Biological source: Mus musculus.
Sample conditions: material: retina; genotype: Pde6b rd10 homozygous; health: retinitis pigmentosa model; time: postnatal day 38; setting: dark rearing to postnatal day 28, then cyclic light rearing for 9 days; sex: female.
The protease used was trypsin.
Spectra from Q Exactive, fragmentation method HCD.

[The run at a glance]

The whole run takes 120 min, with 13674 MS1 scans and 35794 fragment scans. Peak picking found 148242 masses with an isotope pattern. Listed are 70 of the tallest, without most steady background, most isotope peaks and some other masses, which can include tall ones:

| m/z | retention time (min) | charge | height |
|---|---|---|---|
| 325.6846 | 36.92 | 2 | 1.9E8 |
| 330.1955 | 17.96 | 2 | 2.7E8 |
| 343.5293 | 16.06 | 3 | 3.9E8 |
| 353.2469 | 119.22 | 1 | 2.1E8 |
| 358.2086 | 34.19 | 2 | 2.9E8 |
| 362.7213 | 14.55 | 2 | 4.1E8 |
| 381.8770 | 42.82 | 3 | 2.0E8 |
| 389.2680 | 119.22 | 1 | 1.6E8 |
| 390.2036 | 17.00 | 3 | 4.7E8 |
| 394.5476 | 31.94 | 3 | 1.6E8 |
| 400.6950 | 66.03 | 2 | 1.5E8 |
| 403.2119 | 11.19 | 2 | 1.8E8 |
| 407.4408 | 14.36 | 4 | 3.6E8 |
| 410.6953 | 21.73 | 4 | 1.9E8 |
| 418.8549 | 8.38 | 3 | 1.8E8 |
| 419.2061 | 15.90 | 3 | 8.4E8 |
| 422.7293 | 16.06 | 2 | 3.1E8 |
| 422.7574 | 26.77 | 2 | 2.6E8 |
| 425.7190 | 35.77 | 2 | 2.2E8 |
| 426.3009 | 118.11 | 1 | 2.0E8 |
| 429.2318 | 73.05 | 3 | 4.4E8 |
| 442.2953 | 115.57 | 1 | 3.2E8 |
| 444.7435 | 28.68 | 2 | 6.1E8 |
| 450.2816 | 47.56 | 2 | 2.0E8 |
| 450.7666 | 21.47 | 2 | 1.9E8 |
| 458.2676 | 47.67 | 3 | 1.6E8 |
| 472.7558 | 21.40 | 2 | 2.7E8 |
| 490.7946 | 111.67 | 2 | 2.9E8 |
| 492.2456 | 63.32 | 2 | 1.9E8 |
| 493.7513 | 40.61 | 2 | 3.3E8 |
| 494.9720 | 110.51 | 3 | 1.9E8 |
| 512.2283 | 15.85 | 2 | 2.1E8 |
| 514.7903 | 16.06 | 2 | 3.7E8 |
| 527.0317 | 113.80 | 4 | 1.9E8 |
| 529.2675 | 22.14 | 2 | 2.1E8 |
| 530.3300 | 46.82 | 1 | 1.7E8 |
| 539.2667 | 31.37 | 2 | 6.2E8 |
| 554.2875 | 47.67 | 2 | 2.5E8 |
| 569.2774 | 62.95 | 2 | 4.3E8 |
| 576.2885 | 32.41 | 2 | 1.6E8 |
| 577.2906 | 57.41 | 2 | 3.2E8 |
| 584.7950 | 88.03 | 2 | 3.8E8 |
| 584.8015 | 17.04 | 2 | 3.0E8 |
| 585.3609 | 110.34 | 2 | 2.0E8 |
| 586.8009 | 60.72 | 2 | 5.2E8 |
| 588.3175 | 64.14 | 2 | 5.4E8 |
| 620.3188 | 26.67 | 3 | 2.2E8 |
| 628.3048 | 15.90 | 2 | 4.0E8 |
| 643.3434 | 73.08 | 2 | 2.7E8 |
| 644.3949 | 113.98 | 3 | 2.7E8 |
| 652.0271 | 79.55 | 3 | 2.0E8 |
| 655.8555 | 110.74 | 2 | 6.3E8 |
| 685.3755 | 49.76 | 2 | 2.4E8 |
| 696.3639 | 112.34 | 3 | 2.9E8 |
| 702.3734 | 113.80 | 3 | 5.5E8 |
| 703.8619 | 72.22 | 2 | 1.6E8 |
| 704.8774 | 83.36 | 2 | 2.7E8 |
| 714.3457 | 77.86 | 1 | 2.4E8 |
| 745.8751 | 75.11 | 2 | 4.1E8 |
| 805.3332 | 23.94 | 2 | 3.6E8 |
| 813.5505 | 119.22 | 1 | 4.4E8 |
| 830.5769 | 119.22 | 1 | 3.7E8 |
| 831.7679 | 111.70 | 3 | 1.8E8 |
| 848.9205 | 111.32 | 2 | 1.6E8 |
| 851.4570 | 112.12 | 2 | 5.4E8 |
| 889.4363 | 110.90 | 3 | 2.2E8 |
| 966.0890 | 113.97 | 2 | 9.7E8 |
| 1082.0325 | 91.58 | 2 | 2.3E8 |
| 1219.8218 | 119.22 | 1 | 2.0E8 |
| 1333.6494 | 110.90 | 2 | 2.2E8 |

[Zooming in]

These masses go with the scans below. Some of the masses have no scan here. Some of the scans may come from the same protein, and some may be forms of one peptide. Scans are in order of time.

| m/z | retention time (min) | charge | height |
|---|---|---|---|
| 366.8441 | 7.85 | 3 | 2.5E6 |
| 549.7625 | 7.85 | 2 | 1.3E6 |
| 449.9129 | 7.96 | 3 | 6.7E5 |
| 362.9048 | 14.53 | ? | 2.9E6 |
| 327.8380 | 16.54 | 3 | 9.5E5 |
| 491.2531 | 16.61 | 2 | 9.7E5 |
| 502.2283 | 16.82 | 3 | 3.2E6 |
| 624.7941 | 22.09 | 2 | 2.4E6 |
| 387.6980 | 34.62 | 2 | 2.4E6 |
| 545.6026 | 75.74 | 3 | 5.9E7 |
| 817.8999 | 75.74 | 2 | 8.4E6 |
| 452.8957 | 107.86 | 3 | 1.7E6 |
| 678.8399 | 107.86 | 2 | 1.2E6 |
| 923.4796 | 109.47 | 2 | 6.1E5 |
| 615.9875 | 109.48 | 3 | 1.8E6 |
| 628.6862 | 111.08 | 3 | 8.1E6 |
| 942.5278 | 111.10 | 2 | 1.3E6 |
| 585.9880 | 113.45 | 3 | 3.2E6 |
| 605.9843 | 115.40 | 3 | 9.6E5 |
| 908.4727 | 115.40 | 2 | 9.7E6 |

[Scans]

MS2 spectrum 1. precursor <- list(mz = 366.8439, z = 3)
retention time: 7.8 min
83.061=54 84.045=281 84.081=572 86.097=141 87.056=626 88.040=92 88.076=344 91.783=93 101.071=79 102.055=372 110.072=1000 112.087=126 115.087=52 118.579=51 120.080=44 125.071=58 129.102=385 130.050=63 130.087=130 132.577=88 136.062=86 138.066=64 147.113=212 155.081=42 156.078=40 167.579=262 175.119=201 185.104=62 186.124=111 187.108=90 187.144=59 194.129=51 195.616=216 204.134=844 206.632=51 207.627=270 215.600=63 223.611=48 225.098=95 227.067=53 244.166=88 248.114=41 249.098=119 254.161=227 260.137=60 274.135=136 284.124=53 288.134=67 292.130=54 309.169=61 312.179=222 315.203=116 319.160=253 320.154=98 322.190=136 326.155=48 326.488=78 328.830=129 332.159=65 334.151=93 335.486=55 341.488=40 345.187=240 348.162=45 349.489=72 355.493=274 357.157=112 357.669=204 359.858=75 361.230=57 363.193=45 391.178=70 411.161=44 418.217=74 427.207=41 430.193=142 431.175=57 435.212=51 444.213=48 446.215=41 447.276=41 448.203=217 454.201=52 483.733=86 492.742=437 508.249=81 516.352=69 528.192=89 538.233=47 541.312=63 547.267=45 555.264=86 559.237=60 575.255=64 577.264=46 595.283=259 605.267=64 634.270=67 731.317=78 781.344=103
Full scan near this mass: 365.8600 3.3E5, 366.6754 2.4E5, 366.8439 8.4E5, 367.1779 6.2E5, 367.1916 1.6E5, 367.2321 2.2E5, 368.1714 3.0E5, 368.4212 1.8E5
Assigned peaks: 147.113 is y(1) | 204.134 is y(2) | 319.160 is y(3) | 448.203 is y(4) | 634.270 is y(6) | 731.317 is y(7) | 444.213 is y(8)(2+) | 492.742 is y(9)(2+) | 328.830 is y(9)(3+) | 129.102 is y(1)-H2O | 130.087 is y(1)-NH3 | 186.124 is y(2)-H2O | 187.108 is y(2)-NH3 | 430.193 is y(4)-H2O | 431.175 is y(4)-NH3 | 215.600 is y(4)-H2O(2+) | 559.237 is y(5)-H2O | 357.157 is y(7)-H2O(2+) | 435.212 is y(8)-H2O(2+) | 483.733 is y(9)-H2O(2+) | 87.056 is a(1) | 284.124 is internal-PGE | 528.192 is internal-PGEED | 84.045 is immonium E-H2O | 84.081 is immonium K-NH3 | 88.040 is immonium D | 102.055 is immonium E | 112.087 is immonium R-NH3
Peptide: NPRPGEEDGK, 99%

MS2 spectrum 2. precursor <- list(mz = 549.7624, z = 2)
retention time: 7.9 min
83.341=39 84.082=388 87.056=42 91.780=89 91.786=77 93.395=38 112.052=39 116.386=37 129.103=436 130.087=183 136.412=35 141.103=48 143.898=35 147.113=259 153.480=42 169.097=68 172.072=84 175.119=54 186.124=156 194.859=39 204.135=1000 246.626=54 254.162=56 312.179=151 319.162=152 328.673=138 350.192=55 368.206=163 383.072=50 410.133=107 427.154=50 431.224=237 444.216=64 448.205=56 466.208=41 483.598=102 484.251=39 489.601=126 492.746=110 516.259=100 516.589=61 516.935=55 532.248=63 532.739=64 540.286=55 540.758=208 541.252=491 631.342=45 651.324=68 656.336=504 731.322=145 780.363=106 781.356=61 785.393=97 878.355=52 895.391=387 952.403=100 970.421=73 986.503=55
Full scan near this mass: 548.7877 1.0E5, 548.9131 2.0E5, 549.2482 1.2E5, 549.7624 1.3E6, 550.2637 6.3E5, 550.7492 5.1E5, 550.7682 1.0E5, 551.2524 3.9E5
Same neutral mass as scan 1, at another charge and at about the same time. Recurring here: that scan's y(1), y(2), y(3), y(4), y(7), y(8)(2+) and y(9)(2+).
Assigned peaks: 147.113 is y(1) | 204.135 is y(2) | 319.162 is y(3) | 448.205 is y(4) | 731.322 is y(7) | 444.216 is y(8)(2+) | 492.746 is y(9)(2+) | 368.206 is b(3) | 651.324 is b(6) | 780.363 is b(7) | 895.391 is b(8) | 129.103 is y(1)-H2O | 130.087 is y(1)-NH3 | 186.124 is y(2)-H2O | 350.192 is b(3)-H2O | 87.056 is a(1) | 540.758 is parent-H2O(2+) | 541.252 is parent-NH3(2+) | 254.162 is internal-PR | 84.082 is immonium K-NH3
Peptide: NPRPGEEDGK, 99%

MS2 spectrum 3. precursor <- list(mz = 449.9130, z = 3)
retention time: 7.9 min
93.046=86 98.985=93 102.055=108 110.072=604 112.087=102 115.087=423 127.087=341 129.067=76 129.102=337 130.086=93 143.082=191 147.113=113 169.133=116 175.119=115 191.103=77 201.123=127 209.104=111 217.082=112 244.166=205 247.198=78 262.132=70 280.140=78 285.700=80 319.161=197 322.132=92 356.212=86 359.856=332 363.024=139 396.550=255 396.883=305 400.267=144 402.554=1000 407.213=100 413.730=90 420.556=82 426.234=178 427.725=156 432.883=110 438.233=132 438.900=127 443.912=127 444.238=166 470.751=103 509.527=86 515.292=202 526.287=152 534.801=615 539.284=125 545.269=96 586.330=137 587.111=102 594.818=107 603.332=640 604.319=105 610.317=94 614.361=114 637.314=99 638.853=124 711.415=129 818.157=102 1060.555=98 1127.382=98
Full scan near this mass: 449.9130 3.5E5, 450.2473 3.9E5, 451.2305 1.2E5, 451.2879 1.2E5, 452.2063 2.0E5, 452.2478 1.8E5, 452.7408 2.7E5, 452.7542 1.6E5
Assigned peaks: 147.113 is y(1) | 244.166 is y(2) | 400.267 is y(3) | 515.292 is y(4) | 614.361 is y(5) | 711.415 is y(6) | 356.212 is y(6)(2+) | 534.801 is y(9)(2+) | 603.332 is y(10)(2+) | 402.554 is y(10)(3+) | 638.853 is y(11)(2+) | 426.234 is y(11)(3+) | 143.082 is b(2) | 280.140 is b(3) | 637.314 is b(6) | 319.161 is b(6)(2+) | 129.102 is y(1)-H2O | 130.086 is y(1)-NH3 | 526.287 is y(9)-NH3(2+) | 594.818 is y(10)-NH3(2+) | 262.132 is b(3)-H2O | 115.087 is a(2) | 443.912 is parent-H2O(3+) | 444.238 is parent-NH3(3+) | 209.104 is internal-AH | 110.072 is immonium H | 112.087 is immonium R-NH3
Peptide: AAHSRNPVDRPK, 99%

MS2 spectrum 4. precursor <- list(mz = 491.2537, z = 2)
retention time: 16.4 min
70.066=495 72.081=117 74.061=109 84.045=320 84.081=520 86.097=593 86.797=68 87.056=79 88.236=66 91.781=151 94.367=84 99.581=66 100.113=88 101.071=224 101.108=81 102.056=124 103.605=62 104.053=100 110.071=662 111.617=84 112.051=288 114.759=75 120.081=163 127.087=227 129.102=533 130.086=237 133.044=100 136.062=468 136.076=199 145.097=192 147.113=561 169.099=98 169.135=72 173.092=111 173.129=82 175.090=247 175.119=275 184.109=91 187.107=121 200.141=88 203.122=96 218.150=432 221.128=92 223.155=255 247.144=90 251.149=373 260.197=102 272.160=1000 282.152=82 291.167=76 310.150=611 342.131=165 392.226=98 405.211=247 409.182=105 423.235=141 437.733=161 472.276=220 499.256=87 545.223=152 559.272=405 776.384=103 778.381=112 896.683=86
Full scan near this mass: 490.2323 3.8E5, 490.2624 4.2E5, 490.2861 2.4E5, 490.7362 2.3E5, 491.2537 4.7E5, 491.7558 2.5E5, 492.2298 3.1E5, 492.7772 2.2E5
Assigned peaks: 147.113 is y(1) | 218.150 is y(2) | 559.272 is y(5) | 405.211 is y(7)(2+) | 173.092 is b(2) | 310.150 is b(3) | 423.235 is b(4) | 129.102 is y(1)-H2O | 130.086 is y(1)-NH3 | 200.141 is y(2)-H2O | 74.061 is a(1) | 145.097 is a(2) | 342.131 is internal-PED | 70.066 is immonium P | 84.045 is immonium E-H2O | 84.081 is immonium K-NH3 | 86.097 is immonium L/I | 101.108 is immonium K | 102.056 is immonium E | 110.071 is immonium H
Peptide: TAHIPEDAK, 99%

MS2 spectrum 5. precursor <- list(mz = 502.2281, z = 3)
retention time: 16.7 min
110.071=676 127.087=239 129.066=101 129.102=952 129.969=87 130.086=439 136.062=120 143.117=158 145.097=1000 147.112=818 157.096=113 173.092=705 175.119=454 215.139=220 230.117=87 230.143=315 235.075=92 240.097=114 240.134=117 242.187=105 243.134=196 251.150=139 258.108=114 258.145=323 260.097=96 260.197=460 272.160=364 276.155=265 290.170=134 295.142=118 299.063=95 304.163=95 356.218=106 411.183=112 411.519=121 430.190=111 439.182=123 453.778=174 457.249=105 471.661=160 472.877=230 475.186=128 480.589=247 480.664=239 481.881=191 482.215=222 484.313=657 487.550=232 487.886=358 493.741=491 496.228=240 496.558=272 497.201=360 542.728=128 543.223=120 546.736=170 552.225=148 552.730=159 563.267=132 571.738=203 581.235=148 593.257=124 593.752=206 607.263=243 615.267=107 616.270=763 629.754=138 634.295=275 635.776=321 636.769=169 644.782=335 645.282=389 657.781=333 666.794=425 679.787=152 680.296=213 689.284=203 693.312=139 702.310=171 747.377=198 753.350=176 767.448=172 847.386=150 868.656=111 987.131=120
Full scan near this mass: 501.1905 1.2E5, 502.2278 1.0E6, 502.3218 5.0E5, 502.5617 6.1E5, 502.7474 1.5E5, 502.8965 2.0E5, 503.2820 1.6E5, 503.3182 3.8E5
Assigned peaks: 147.112 is y(1) | 276.155 is y(2) | 616.270 is y(10)(2+) | 411.183 is y(10)(3+) | 666.794 is y(11)(2+) | 702.310 is y(12)(2+) | 173.092 is b(2) | 615.267 is b(11)(2+) | 679.787 is b(12)(2+) | 129.102 is y(1)-H2O | 130.086 is y(1)-NH3 | 258.145 is y(2)-H2O | 607.263 is y(10)-H2O(2+) | 657.781 is y(11)-H2O(2+) | 693.312 is y(12)-H2O(2+) | 482.215 is b(5)-NH3 | 145.097 is a(2) | 496.228 is parent-H2O(3+) | 496.558 is parent-NH3(3+) | 110.071 is immonium H | 411.519 is y(10)(3+)+i
Peptide: TATPQQAQEVHEK with a calcium ion in place of two protons (+37.947 Da); the site is not settled, 40%

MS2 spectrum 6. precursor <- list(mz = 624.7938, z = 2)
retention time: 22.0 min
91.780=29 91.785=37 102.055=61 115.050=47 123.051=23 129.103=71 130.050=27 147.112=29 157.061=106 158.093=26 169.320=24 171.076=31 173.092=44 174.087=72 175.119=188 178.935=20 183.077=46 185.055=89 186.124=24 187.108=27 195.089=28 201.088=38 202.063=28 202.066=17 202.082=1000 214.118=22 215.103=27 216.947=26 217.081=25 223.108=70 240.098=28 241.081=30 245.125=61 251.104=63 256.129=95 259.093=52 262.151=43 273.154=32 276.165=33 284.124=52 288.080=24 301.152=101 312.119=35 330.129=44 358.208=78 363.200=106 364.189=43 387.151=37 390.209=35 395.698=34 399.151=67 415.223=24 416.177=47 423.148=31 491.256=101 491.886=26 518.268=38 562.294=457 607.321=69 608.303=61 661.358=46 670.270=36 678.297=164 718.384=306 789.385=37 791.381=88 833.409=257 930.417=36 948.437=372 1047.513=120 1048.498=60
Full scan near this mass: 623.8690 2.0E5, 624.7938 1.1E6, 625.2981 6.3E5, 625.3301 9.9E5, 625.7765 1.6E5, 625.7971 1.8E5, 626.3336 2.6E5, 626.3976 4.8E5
Assigned peaks: 175.119 is y(1) | 276.165 is y(2) | 363.200 is y(3) | 491.256 is y(4) | 562.294 is y(5) | 661.358 is y(6) | 718.384 is y(7) | 833.409 is y(8) | 948.437 is y(9) | 1047.513 is y(10) | 202.082 is b(2) | 301.152 is b(3) | 416.177 is b(4) | 158.093 is y(1)-NH3 | 930.417 is y(9)-H2O | 185.055 is b(2)-NH3 | 284.124 is b(3)-NH3 | 399.151 is b(4)-NH3 | 670.270 is b(7)-NH3 | 174.087 is a(2) | 273.154 is a(3) | 186.124 is internal-NV-CO | 187.108 is internal-VN(deam)-CO | 214.118 is internal-NV | 215.103 is internal-VN(deam) | 288.080 is internal-N(deam)DG | 330.129 is internal-VN(deam)D | 387.151 is internal-VN(deam)DG
Peptide: SNVN(deam)DGVAQSTR, 99%

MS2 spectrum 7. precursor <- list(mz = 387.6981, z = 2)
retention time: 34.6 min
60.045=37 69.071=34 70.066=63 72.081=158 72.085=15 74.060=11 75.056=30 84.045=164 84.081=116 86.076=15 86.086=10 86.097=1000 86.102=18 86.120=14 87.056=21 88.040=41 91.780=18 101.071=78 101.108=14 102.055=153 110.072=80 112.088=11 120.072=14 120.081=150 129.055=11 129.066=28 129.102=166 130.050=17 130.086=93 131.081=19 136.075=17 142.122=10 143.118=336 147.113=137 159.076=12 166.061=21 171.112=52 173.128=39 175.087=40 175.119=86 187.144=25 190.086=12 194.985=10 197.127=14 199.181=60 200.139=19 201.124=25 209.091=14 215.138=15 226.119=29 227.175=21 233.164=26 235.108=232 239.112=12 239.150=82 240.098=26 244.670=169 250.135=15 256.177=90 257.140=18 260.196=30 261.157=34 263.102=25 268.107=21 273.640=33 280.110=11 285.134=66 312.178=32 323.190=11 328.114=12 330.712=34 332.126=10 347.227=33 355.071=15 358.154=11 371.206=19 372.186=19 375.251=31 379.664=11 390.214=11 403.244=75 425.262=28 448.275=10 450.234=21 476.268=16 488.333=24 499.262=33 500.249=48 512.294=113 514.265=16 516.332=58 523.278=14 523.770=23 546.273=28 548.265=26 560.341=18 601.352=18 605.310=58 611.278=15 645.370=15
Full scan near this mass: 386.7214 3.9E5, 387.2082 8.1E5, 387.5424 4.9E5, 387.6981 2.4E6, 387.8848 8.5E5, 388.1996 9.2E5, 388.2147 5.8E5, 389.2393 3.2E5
Assigned peaks: -
Peptide: none found

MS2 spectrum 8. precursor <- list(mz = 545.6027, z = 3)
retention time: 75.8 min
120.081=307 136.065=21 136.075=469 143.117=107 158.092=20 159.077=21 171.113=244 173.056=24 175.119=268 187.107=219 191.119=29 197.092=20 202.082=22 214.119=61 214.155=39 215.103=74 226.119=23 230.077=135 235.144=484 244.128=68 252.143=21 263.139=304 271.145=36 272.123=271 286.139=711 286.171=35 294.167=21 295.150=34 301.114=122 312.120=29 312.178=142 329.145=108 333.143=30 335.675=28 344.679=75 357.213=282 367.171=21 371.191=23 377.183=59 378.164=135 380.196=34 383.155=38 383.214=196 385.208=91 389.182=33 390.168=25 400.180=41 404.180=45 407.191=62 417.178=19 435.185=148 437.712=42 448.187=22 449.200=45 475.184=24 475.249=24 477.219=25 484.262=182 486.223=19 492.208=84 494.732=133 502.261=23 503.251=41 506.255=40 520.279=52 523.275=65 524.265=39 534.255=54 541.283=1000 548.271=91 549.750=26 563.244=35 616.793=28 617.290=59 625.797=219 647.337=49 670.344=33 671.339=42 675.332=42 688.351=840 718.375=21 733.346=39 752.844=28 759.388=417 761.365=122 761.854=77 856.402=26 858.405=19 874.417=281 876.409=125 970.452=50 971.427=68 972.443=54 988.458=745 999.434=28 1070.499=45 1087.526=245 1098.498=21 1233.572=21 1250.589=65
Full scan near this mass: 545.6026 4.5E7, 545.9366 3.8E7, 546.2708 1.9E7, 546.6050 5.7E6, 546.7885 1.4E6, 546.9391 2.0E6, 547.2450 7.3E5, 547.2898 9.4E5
Assigned peaks: 175.119 is y(1) | 312.178 is y(2) | 383.214 is y(3) | 484.262 is y(4) | 541.283 is y(5) | 271.145 is y(5)(2+) | 688.351 is y(6) | 344.679 is y(6)(2+) | 759.388 is y(7) | 380.196 is y(7)(2+) | 874.417 is y(8) | 437.712 is y(8)(2+) | 988.458 is y(9) | 494.732 is y(9)(2+) | 1087.526 is y(10) | 1250.589 is y(11) | 625.797 is y(11)(2+) | 675.332 is y(12)(2+) | 171.113 is b(2) | 286.139 is b(3) | 385.208 is b(4) | 548.271 is b(5) | 647.337 is b(6) | 876.409 is b(8) | 158.092 is y(1)-NH3 | 294.167 is y(2)-H2O | 295.150 is y(2)-NH3 | 523.275 is y(5)-H2O | 670.344 is y(6)-H2O | 335.675 is y(6)-H2O(2+) | 371.191 is y(7)-H2O(2+) | 856.402 is y(8)-H2O | 970.452 is y(9)-H2O | 971.427 is y(9)-NH3 | 486.223 is y(9)-NH3(2+) | 1070.499 is y(10)-NH3 | 1233.572 is y(11)-NH3 | 616.793 is y(11)-H2O(2+) | 617.290 is y(11)-NH3(2+) | 752.844 is y(14)-NH3(2+) | 858.405 is b(8)-H2O | 143.117 is a(2) | 357.213 is a(4) | 520.279 is a(5) | 159.077 is internal-GT | 173.056 is internal-GD | 187.107 is internal-DV-CO | 202.082 is internal-ND-CO | 214.119 is internal-VN | 215.103 is internal-DV | 230.077 is internal-ND | 235.144 is internal-VY-CO | 263.139 is internal-VY | 272.123 is internal-GDV | 301.114 is internal-NDA | 329.145 is internal-VND | 367.171 is internal-GTAH | 377.183 is internal-YVN | 378.164 is internal-DVY | 400.180 is internal-VNDA | 435.185 is internal-GDVY | 492.208 is internal-YVND | 120.081 is immonium F | 136.075 is immonium Y
Peptide: LGDVYVNDAFGTAHR, 99%

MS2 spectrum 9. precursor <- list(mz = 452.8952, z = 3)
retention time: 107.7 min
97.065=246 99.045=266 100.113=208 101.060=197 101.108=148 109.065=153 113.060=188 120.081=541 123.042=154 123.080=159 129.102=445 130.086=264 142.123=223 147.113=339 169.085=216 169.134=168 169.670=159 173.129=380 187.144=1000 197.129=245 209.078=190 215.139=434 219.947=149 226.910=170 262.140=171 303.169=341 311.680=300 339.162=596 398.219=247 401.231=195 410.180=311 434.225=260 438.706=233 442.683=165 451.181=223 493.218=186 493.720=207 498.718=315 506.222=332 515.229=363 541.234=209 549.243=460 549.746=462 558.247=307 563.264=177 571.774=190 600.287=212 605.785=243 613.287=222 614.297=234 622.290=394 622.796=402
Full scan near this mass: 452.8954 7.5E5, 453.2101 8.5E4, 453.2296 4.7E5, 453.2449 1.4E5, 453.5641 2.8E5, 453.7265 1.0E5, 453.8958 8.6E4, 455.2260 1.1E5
Assigned peaks: 147.113 is y(1) | 262.140 is y(2) | 434.225 is y(4) | 515.229 is y(9)(2+) | 571.774 is y(10)(2+) | 215.139 is b(2) | 129.102 is y(1)-H2O | 130.086 is y(1)-NH3 | 506.222 is y(9)-H2O(2+) | 563.264 is y(10)-NH3(2+) | 613.287 is y(11)-H2O(2+) | 197.129 is b(2)-H2O | 187.144 is a(2) | 101.108 is immonium K | 120.081 is immonium F
Peptide: ITLPVDFVTADK, carrying a calcium ion in place of two protons (+37.947 Da) at an undetermined site, 90%

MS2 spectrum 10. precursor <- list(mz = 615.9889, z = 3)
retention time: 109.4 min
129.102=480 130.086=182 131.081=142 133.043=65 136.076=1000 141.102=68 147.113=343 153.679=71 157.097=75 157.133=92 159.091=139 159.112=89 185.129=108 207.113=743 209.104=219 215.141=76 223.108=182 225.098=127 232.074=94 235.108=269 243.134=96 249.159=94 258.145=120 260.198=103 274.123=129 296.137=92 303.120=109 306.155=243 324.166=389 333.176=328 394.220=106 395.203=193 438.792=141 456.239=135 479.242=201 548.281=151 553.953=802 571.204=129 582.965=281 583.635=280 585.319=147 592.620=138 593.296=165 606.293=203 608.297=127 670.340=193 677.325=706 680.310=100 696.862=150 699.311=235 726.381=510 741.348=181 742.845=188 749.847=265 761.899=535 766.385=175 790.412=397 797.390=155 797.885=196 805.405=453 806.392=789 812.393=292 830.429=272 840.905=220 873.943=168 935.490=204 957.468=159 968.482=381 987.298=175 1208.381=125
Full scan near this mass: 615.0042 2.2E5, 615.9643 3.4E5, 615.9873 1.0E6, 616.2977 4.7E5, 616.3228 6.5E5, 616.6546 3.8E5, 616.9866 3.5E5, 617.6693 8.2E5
Assigned peaks: 147.113 is y(1) | 333.176 is y(3) | 606.293 is y(5) | 677.325 is y(6) | 790.412 is y(7) | 726.381 is y(14)(2+) | 761.899 is y(15)(2+) | 830.429 is y(16)(2+) | 553.953 is y(16)(3+) | 873.943 is y(17)(2+) | 582.965 is y(17)(3+) | 324.166 is b(3) | 395.203 is b(4) | 957.468 is b(10) | 479.242 is b(10)(2+) | 585.319 is b(12)(2+) | 129.102 is y(1)-H2O | 130.086 is y(1)-NH3 | 258.145 is y(2)-H2O | 306.155 is b(3)-H2O | 159.112 is a(2) | 296.137 is internal-SHA | 133.043 is immonium C(cam)
Peptide: VSHALAEGLGVIAC(cam)IGEK and a sodium ion in place of a proton (+21.982 Da), position not fixed by the fragments, 90%

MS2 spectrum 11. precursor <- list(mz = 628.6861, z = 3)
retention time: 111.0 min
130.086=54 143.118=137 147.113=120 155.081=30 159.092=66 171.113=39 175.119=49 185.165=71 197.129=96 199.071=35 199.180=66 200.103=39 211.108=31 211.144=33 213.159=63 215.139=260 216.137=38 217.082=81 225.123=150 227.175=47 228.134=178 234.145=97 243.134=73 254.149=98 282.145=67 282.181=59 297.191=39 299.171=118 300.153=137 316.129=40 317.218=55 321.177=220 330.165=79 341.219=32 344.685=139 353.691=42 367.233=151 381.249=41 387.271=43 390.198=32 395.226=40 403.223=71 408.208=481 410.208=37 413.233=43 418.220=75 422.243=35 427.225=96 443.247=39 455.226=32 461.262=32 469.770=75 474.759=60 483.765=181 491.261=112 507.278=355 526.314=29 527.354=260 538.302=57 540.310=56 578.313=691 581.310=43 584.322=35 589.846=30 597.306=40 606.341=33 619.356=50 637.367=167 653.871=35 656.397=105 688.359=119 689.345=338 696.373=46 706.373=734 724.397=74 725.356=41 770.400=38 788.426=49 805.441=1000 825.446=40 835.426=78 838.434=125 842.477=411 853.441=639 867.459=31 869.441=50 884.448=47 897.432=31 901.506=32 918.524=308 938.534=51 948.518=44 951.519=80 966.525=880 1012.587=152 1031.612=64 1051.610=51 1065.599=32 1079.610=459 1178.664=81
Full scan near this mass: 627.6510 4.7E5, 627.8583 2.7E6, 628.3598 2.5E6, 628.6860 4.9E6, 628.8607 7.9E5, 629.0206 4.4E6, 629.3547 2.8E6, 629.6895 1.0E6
Assigned peaks: 147.113 is y(1) | 234.145 is y(2) | 321.177 is y(3) | 408.208 is y(4) | 507.278 is y(5) | 578.313 is y(6) | 706.373 is y(7) | 353.691 is y(7)(2+) | 805.441 is y(8) | 403.223 is y(8)(2+) | 918.524 is y(9) | 1031.612 is y(10) | 297.191 is b(3) | 538.302 is b(6) | 637.367 is b(7) | 724.397 is b(8) | 853.441 is b(9) | 427.225 is b(9)(2+) | 966.525 is b(10) | 483.765 is b(10)(2+) | 1079.610 is b(11) | 540.310 is b(11)(2+) | 589.846 is b(12)(2+) | 653.871 is b(13)(2+) | 130.086 is y(1)-NH3 | 216.137 is y(2)-H2O | 390.198 is y(4)-H2O | 688.359 is y(7)-H2O | 689.345 is y(7)-NH3 | 344.685 is y(7)-H2O(2+) | 901.506 is y(9)-NH3 | 619.356 is b(7)-H2O | 835.426 is b(9)-H2O | 418.220 is b(9)-H2O(2+) | 948.518 is b(10)-H2O | 474.759 is b(10)-H2O(2+) | 825.446 is a(9) | 938.534 is a(10) | 1051.610 is a(11) | 143.118 is internal-AV-CO | 155.081 is internal-GP | 171.113 is internal-AV | 185.165 is internal-IV-CO | 199.071 is internal-SE-H2O | 199.180 is internal-LI-CO | 200.103 is internal-QA | 213.159 is internal-IV | 217.082 is internal-SE | 227.175 is internal-LI | 228.134 is internal-VQ | 299.171 is internal-VQA | 330.165 is internal-SEL | 341.219 is internal-IVQ | 443.247 is internal-SELI
Peptide: KPAGPSVSELIVQAVSSSK, 99%
Another precursor seems to contribute: ELGIWEPLAVK, 2+, precursor 627.86. Ions: 243.134 is b(2) | 300.153 is b(3) | 317.218 is y(3) | 527.354 is y(5) | 656.397 is y(6) | 842.477 is y(7) | 1012.587 is y(9)

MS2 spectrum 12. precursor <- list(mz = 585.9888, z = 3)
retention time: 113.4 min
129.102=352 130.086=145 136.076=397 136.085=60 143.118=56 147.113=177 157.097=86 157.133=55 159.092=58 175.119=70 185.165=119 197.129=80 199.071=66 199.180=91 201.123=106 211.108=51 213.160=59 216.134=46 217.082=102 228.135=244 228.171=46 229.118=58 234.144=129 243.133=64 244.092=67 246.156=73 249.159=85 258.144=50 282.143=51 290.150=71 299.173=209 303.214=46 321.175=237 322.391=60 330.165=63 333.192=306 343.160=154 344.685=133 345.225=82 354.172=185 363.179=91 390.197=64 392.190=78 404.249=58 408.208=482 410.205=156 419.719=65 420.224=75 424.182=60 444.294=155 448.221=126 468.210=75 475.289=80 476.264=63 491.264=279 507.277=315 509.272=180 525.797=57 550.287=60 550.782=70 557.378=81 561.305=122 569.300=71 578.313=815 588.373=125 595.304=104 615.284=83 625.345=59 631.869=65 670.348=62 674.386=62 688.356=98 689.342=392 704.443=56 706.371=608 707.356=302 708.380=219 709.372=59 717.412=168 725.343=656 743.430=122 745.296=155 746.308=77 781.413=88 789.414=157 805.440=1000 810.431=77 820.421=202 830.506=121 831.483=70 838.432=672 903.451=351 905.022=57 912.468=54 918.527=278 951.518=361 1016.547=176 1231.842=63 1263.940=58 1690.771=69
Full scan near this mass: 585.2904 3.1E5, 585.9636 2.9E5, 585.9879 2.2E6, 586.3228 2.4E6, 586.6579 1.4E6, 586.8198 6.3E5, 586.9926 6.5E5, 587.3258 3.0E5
Relative to scan 11, this peptide measures about 128.09 Da lighter. Recurring here: that scan's y(2), y(3), y(4), y(5), y(6), y(7), y(8) and y(9). Shifted by that mass: that scan's b(6) to 410.205 (b(5) here), b(7) to 509.272 (b(6) here), b(9) to 725.343 (b(8) here), b(10) to 838.432 (b(9) here), b(11) to 951.518 (b(10) here).
Assigned peaks: 147.113 is y(1) | 234.144 is y(2) | 321.175 is y(3) | 408.208 is y(4) | 507.277 is y(5) | 578.313 is y(6) | 706.371 is y(7) | 805.440 is y(8) | 918.527 is y(9) | 410.205 is b(5) | 509.272 is b(6) | 725.343 is b(8) | 838.432 is b(9) | 951.518 is b(10) | 129.102 is y(1)-H2O | 130.086 is y(1)-NH3 | 216.134 is y(2)-H2O | 390.197 is y(4)-H2O | 688.356 is y(7)-H2O | 689.342 is y(7)-NH3 | 344.685 is y(7)-H2O(2+) | 708.380 is y(14)-H2O(2+) | 392.190 is b(5)-H2O | 491.264 is b(6)-H2O | 820.421 is b(9)-H2O | 810.431 is a(9) | 185.165 is internal-IV-CO | 199.071 is internal-SE-H2O | 213.160 is internal-IV | 217.082 is internal-SE | 228.135 is internal-VQ | 243.133 is internal-EL | 258.144 is internal-AVS | 299.173 is internal-VQA | 330.165 is internal-SEL
Peptide: PAGPSVSELIVQAVSSSK, 99%

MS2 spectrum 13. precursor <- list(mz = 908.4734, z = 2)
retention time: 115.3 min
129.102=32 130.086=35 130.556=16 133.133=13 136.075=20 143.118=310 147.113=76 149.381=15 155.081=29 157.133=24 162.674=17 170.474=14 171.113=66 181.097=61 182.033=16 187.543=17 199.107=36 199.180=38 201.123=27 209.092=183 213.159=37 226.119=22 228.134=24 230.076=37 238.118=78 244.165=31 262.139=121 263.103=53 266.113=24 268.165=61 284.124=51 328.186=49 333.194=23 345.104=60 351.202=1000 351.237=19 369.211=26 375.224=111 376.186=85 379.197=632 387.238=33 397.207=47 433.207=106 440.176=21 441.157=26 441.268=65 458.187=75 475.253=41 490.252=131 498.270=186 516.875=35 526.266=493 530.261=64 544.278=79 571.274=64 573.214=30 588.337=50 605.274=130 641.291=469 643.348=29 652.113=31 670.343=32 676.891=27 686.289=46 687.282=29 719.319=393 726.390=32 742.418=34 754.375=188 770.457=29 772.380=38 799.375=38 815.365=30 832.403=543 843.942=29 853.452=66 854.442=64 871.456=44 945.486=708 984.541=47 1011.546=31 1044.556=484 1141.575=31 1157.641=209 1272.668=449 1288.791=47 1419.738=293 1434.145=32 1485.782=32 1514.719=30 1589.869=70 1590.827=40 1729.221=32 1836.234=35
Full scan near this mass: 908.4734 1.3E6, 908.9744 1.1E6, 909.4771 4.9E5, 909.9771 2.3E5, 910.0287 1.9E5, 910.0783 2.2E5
Assigned peaks: 147.113 is y(1) | 262.139 is y(2) | 375.224 is y(3) | 490.252 is y(4) | 605.274 is y(5) | 719.319 is y(6) | 832.403 is y(7) | 945.486 is y(8) | 1044.556 is y(9) | 1157.641 is y(10) | 1272.668 is y(11) | 1419.738 is y(12) | 843.942 is y(15)(2+) | 284.124 is b(3) | 397.207 is b(4) | 544.278 is b(5) | 772.380 is b(7) | 871.456 is b(8) | 984.541 is b(9) | 129.102 is y(1)-H2O | 130.086 is y(1)-NH3 | 209.092 is b(2)-H2O | 266.113 is b(3)-H2O | 379.197 is b(4)-H2O | 526.266 is b(5)-H2O | 641.291 is b(6)-H2O | 754.375 is b(7)-H2O | 853.452 is b(8)-H2O | 199.107 is a(2) | 369.211 is a(4) | 143.118 is internal-GL-CO | 155.081 is internal-PG | 171.113 is internal-GL | 213.159 is internal-LV | 228.134 is internal-IN | 230.076 is internal-ND | 263.103 is internal-FD | 268.165 is internal-PGL | 328.186 is internal-DLV | 345.104 is internal-NDD | 376.186 is internal-LFD | 433.207 is internal-GLFD | 441.268 is internal-DLVI | 458.187 is internal-INDD | 475.253 is internal-FDLV | 530.261 is internal-PGLFD | 643.348 is internal-PGLFDL
Peptide: EPGLFDLVIINDDLDK, 99%

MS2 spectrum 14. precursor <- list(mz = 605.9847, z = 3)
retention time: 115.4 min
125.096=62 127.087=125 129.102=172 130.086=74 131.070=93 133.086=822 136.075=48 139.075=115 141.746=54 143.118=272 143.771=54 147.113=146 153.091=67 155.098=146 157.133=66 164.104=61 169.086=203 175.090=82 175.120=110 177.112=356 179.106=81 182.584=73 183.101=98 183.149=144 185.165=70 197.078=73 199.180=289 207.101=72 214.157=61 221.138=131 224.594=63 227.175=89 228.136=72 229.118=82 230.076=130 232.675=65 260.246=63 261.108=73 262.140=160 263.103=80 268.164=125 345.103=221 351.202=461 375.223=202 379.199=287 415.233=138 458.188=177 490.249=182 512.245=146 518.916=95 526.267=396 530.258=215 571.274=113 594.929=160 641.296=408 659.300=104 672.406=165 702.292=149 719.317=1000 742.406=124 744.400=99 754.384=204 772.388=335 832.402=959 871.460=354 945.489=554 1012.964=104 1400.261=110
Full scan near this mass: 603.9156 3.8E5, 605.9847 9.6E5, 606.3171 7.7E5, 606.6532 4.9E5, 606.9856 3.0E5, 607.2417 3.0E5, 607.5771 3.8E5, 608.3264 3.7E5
Same neutral mass as scan 13, at another charge and at about the same time. Recurring here: that scan's b(8), y(1), y(2), y(3), y(4), y(6), y(7) and y(8).
Assigned peaks: 147.113 is y(1) | 262.140 is y(2) | 375.223 is y(3) | 490.249 is y(4) | 719.317 is y(6) | 832.402 is y(7) | 945.489 is y(8) | 659.300 is b(6) | 772.388 is b(7) | 871.460 is b(8) | 129.102 is y(1)-H2O | 130.086 is y(1)-NH3 | 702.292 is y(6)-NH3 | 379.199 is b(4)-H2O | 526.267 is b(5)-H2O | 641.296 is b(6)-H2O | 754.384 is b(7)-H2O | 199.180 is internal-II-CO | 227.175 is internal-II | 228.136 is internal-IN | 229.118 is internal-DL | 230.076 is internal-ND | 263.103 is internal-FD | 268.164 is internal-PGL | 345.103 is internal-NDD | 415.233 is internal-PGLF | 458.188 is internal-INDD | 530.258 is internal-PGLFD
Peptide: EPGLFDLVIINDDLDK, 99%

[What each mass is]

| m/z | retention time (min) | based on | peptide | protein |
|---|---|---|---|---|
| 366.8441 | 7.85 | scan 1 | NPRPGEEDGK | Guk1 |
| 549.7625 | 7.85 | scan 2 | NPRPGEEDGK | Guk1 |
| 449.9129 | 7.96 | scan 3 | AAHSRNPVDRPK | Map7 |
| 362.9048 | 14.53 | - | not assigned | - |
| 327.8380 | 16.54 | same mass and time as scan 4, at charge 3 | TAHIPEDAK | Rbp3 |
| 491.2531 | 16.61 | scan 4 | TAHIPEDAK | Rbp3 |
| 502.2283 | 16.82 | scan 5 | TATPQQAQEVHEK, carrying a calcium ion in place of two protons (+37.947 Da) at an undetermined site (only a guess) | Tpi1, if the peptide is right |
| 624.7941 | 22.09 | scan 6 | SNVN(deam)DGVAQSTR | Tpi1 |
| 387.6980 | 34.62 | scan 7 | not assigned | - |
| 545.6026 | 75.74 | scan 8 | LGDVYVNDAFGTAHR | Pgk1 (or a close relative) |
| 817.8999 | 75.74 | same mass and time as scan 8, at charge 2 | LGDVYVNDAFGTAHR | Pgk1 (or a close relative) |
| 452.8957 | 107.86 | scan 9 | ITLPVDFVTADK, carrying a calcium ion in place of two protons (+37.947 Da) at an undetermined site | Pgk1 |
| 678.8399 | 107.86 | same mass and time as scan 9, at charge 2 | ITLPVDFVTADK with a calcium ion in place of two protons (+37.947 Da); the site is not settled | Pgk1 |
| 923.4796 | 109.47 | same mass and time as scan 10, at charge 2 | VSHALAEGLGVIAC(cam)IGEK plus a sodium ion in place of a proton (+21.982 Da), site not determined | Tpi1 |
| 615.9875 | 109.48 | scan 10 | VSHALAEGLGVIAC(cam)IGEK with a sodium ion in place of a proton (+21.982 Da); the site is not settled | Tpi1 |
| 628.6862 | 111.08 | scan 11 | KPAGPSVSELIVQAVSSSK | H1-1 |
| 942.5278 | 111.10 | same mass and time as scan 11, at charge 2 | KPAGPSVSELIVQAVSSSK | H1-1 |
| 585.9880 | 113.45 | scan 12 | PAGPSVSELIVQAVSSSK | H1-1 |
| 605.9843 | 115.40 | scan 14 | EPGLFDLVIINDDLDK | Guk1 |
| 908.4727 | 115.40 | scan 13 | EPGLFDLVIINDDLDK | Guk1 |

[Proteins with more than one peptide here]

- Scans 1, 2, 13 and 14: 2 peptides of Guanylate kinase (Guk1, Q64520). These scans cover residues 42-51 and 161-176 of its 198 residues.
- Scans 6 and 10: 2 peptides of Triosephosphate isomerase (Tpi1, P17751). These scans cover residues 114-131 and 195-206 of its 249 residues. Scan 5 may belong here too.
- Scans 8 and 9: 2 peptides of Phosphoglycerate kinase 1 (Pgk1, P09411). These scans cover residues 157-171 and 280-291 of its 417 residues. 1 of the peptides could also come from a close relative.
- Scans 11 and 12: 2 peptides of Histone H1.1 (H1-1, P43275). These scans cover residues 36-54 of its 213 residues.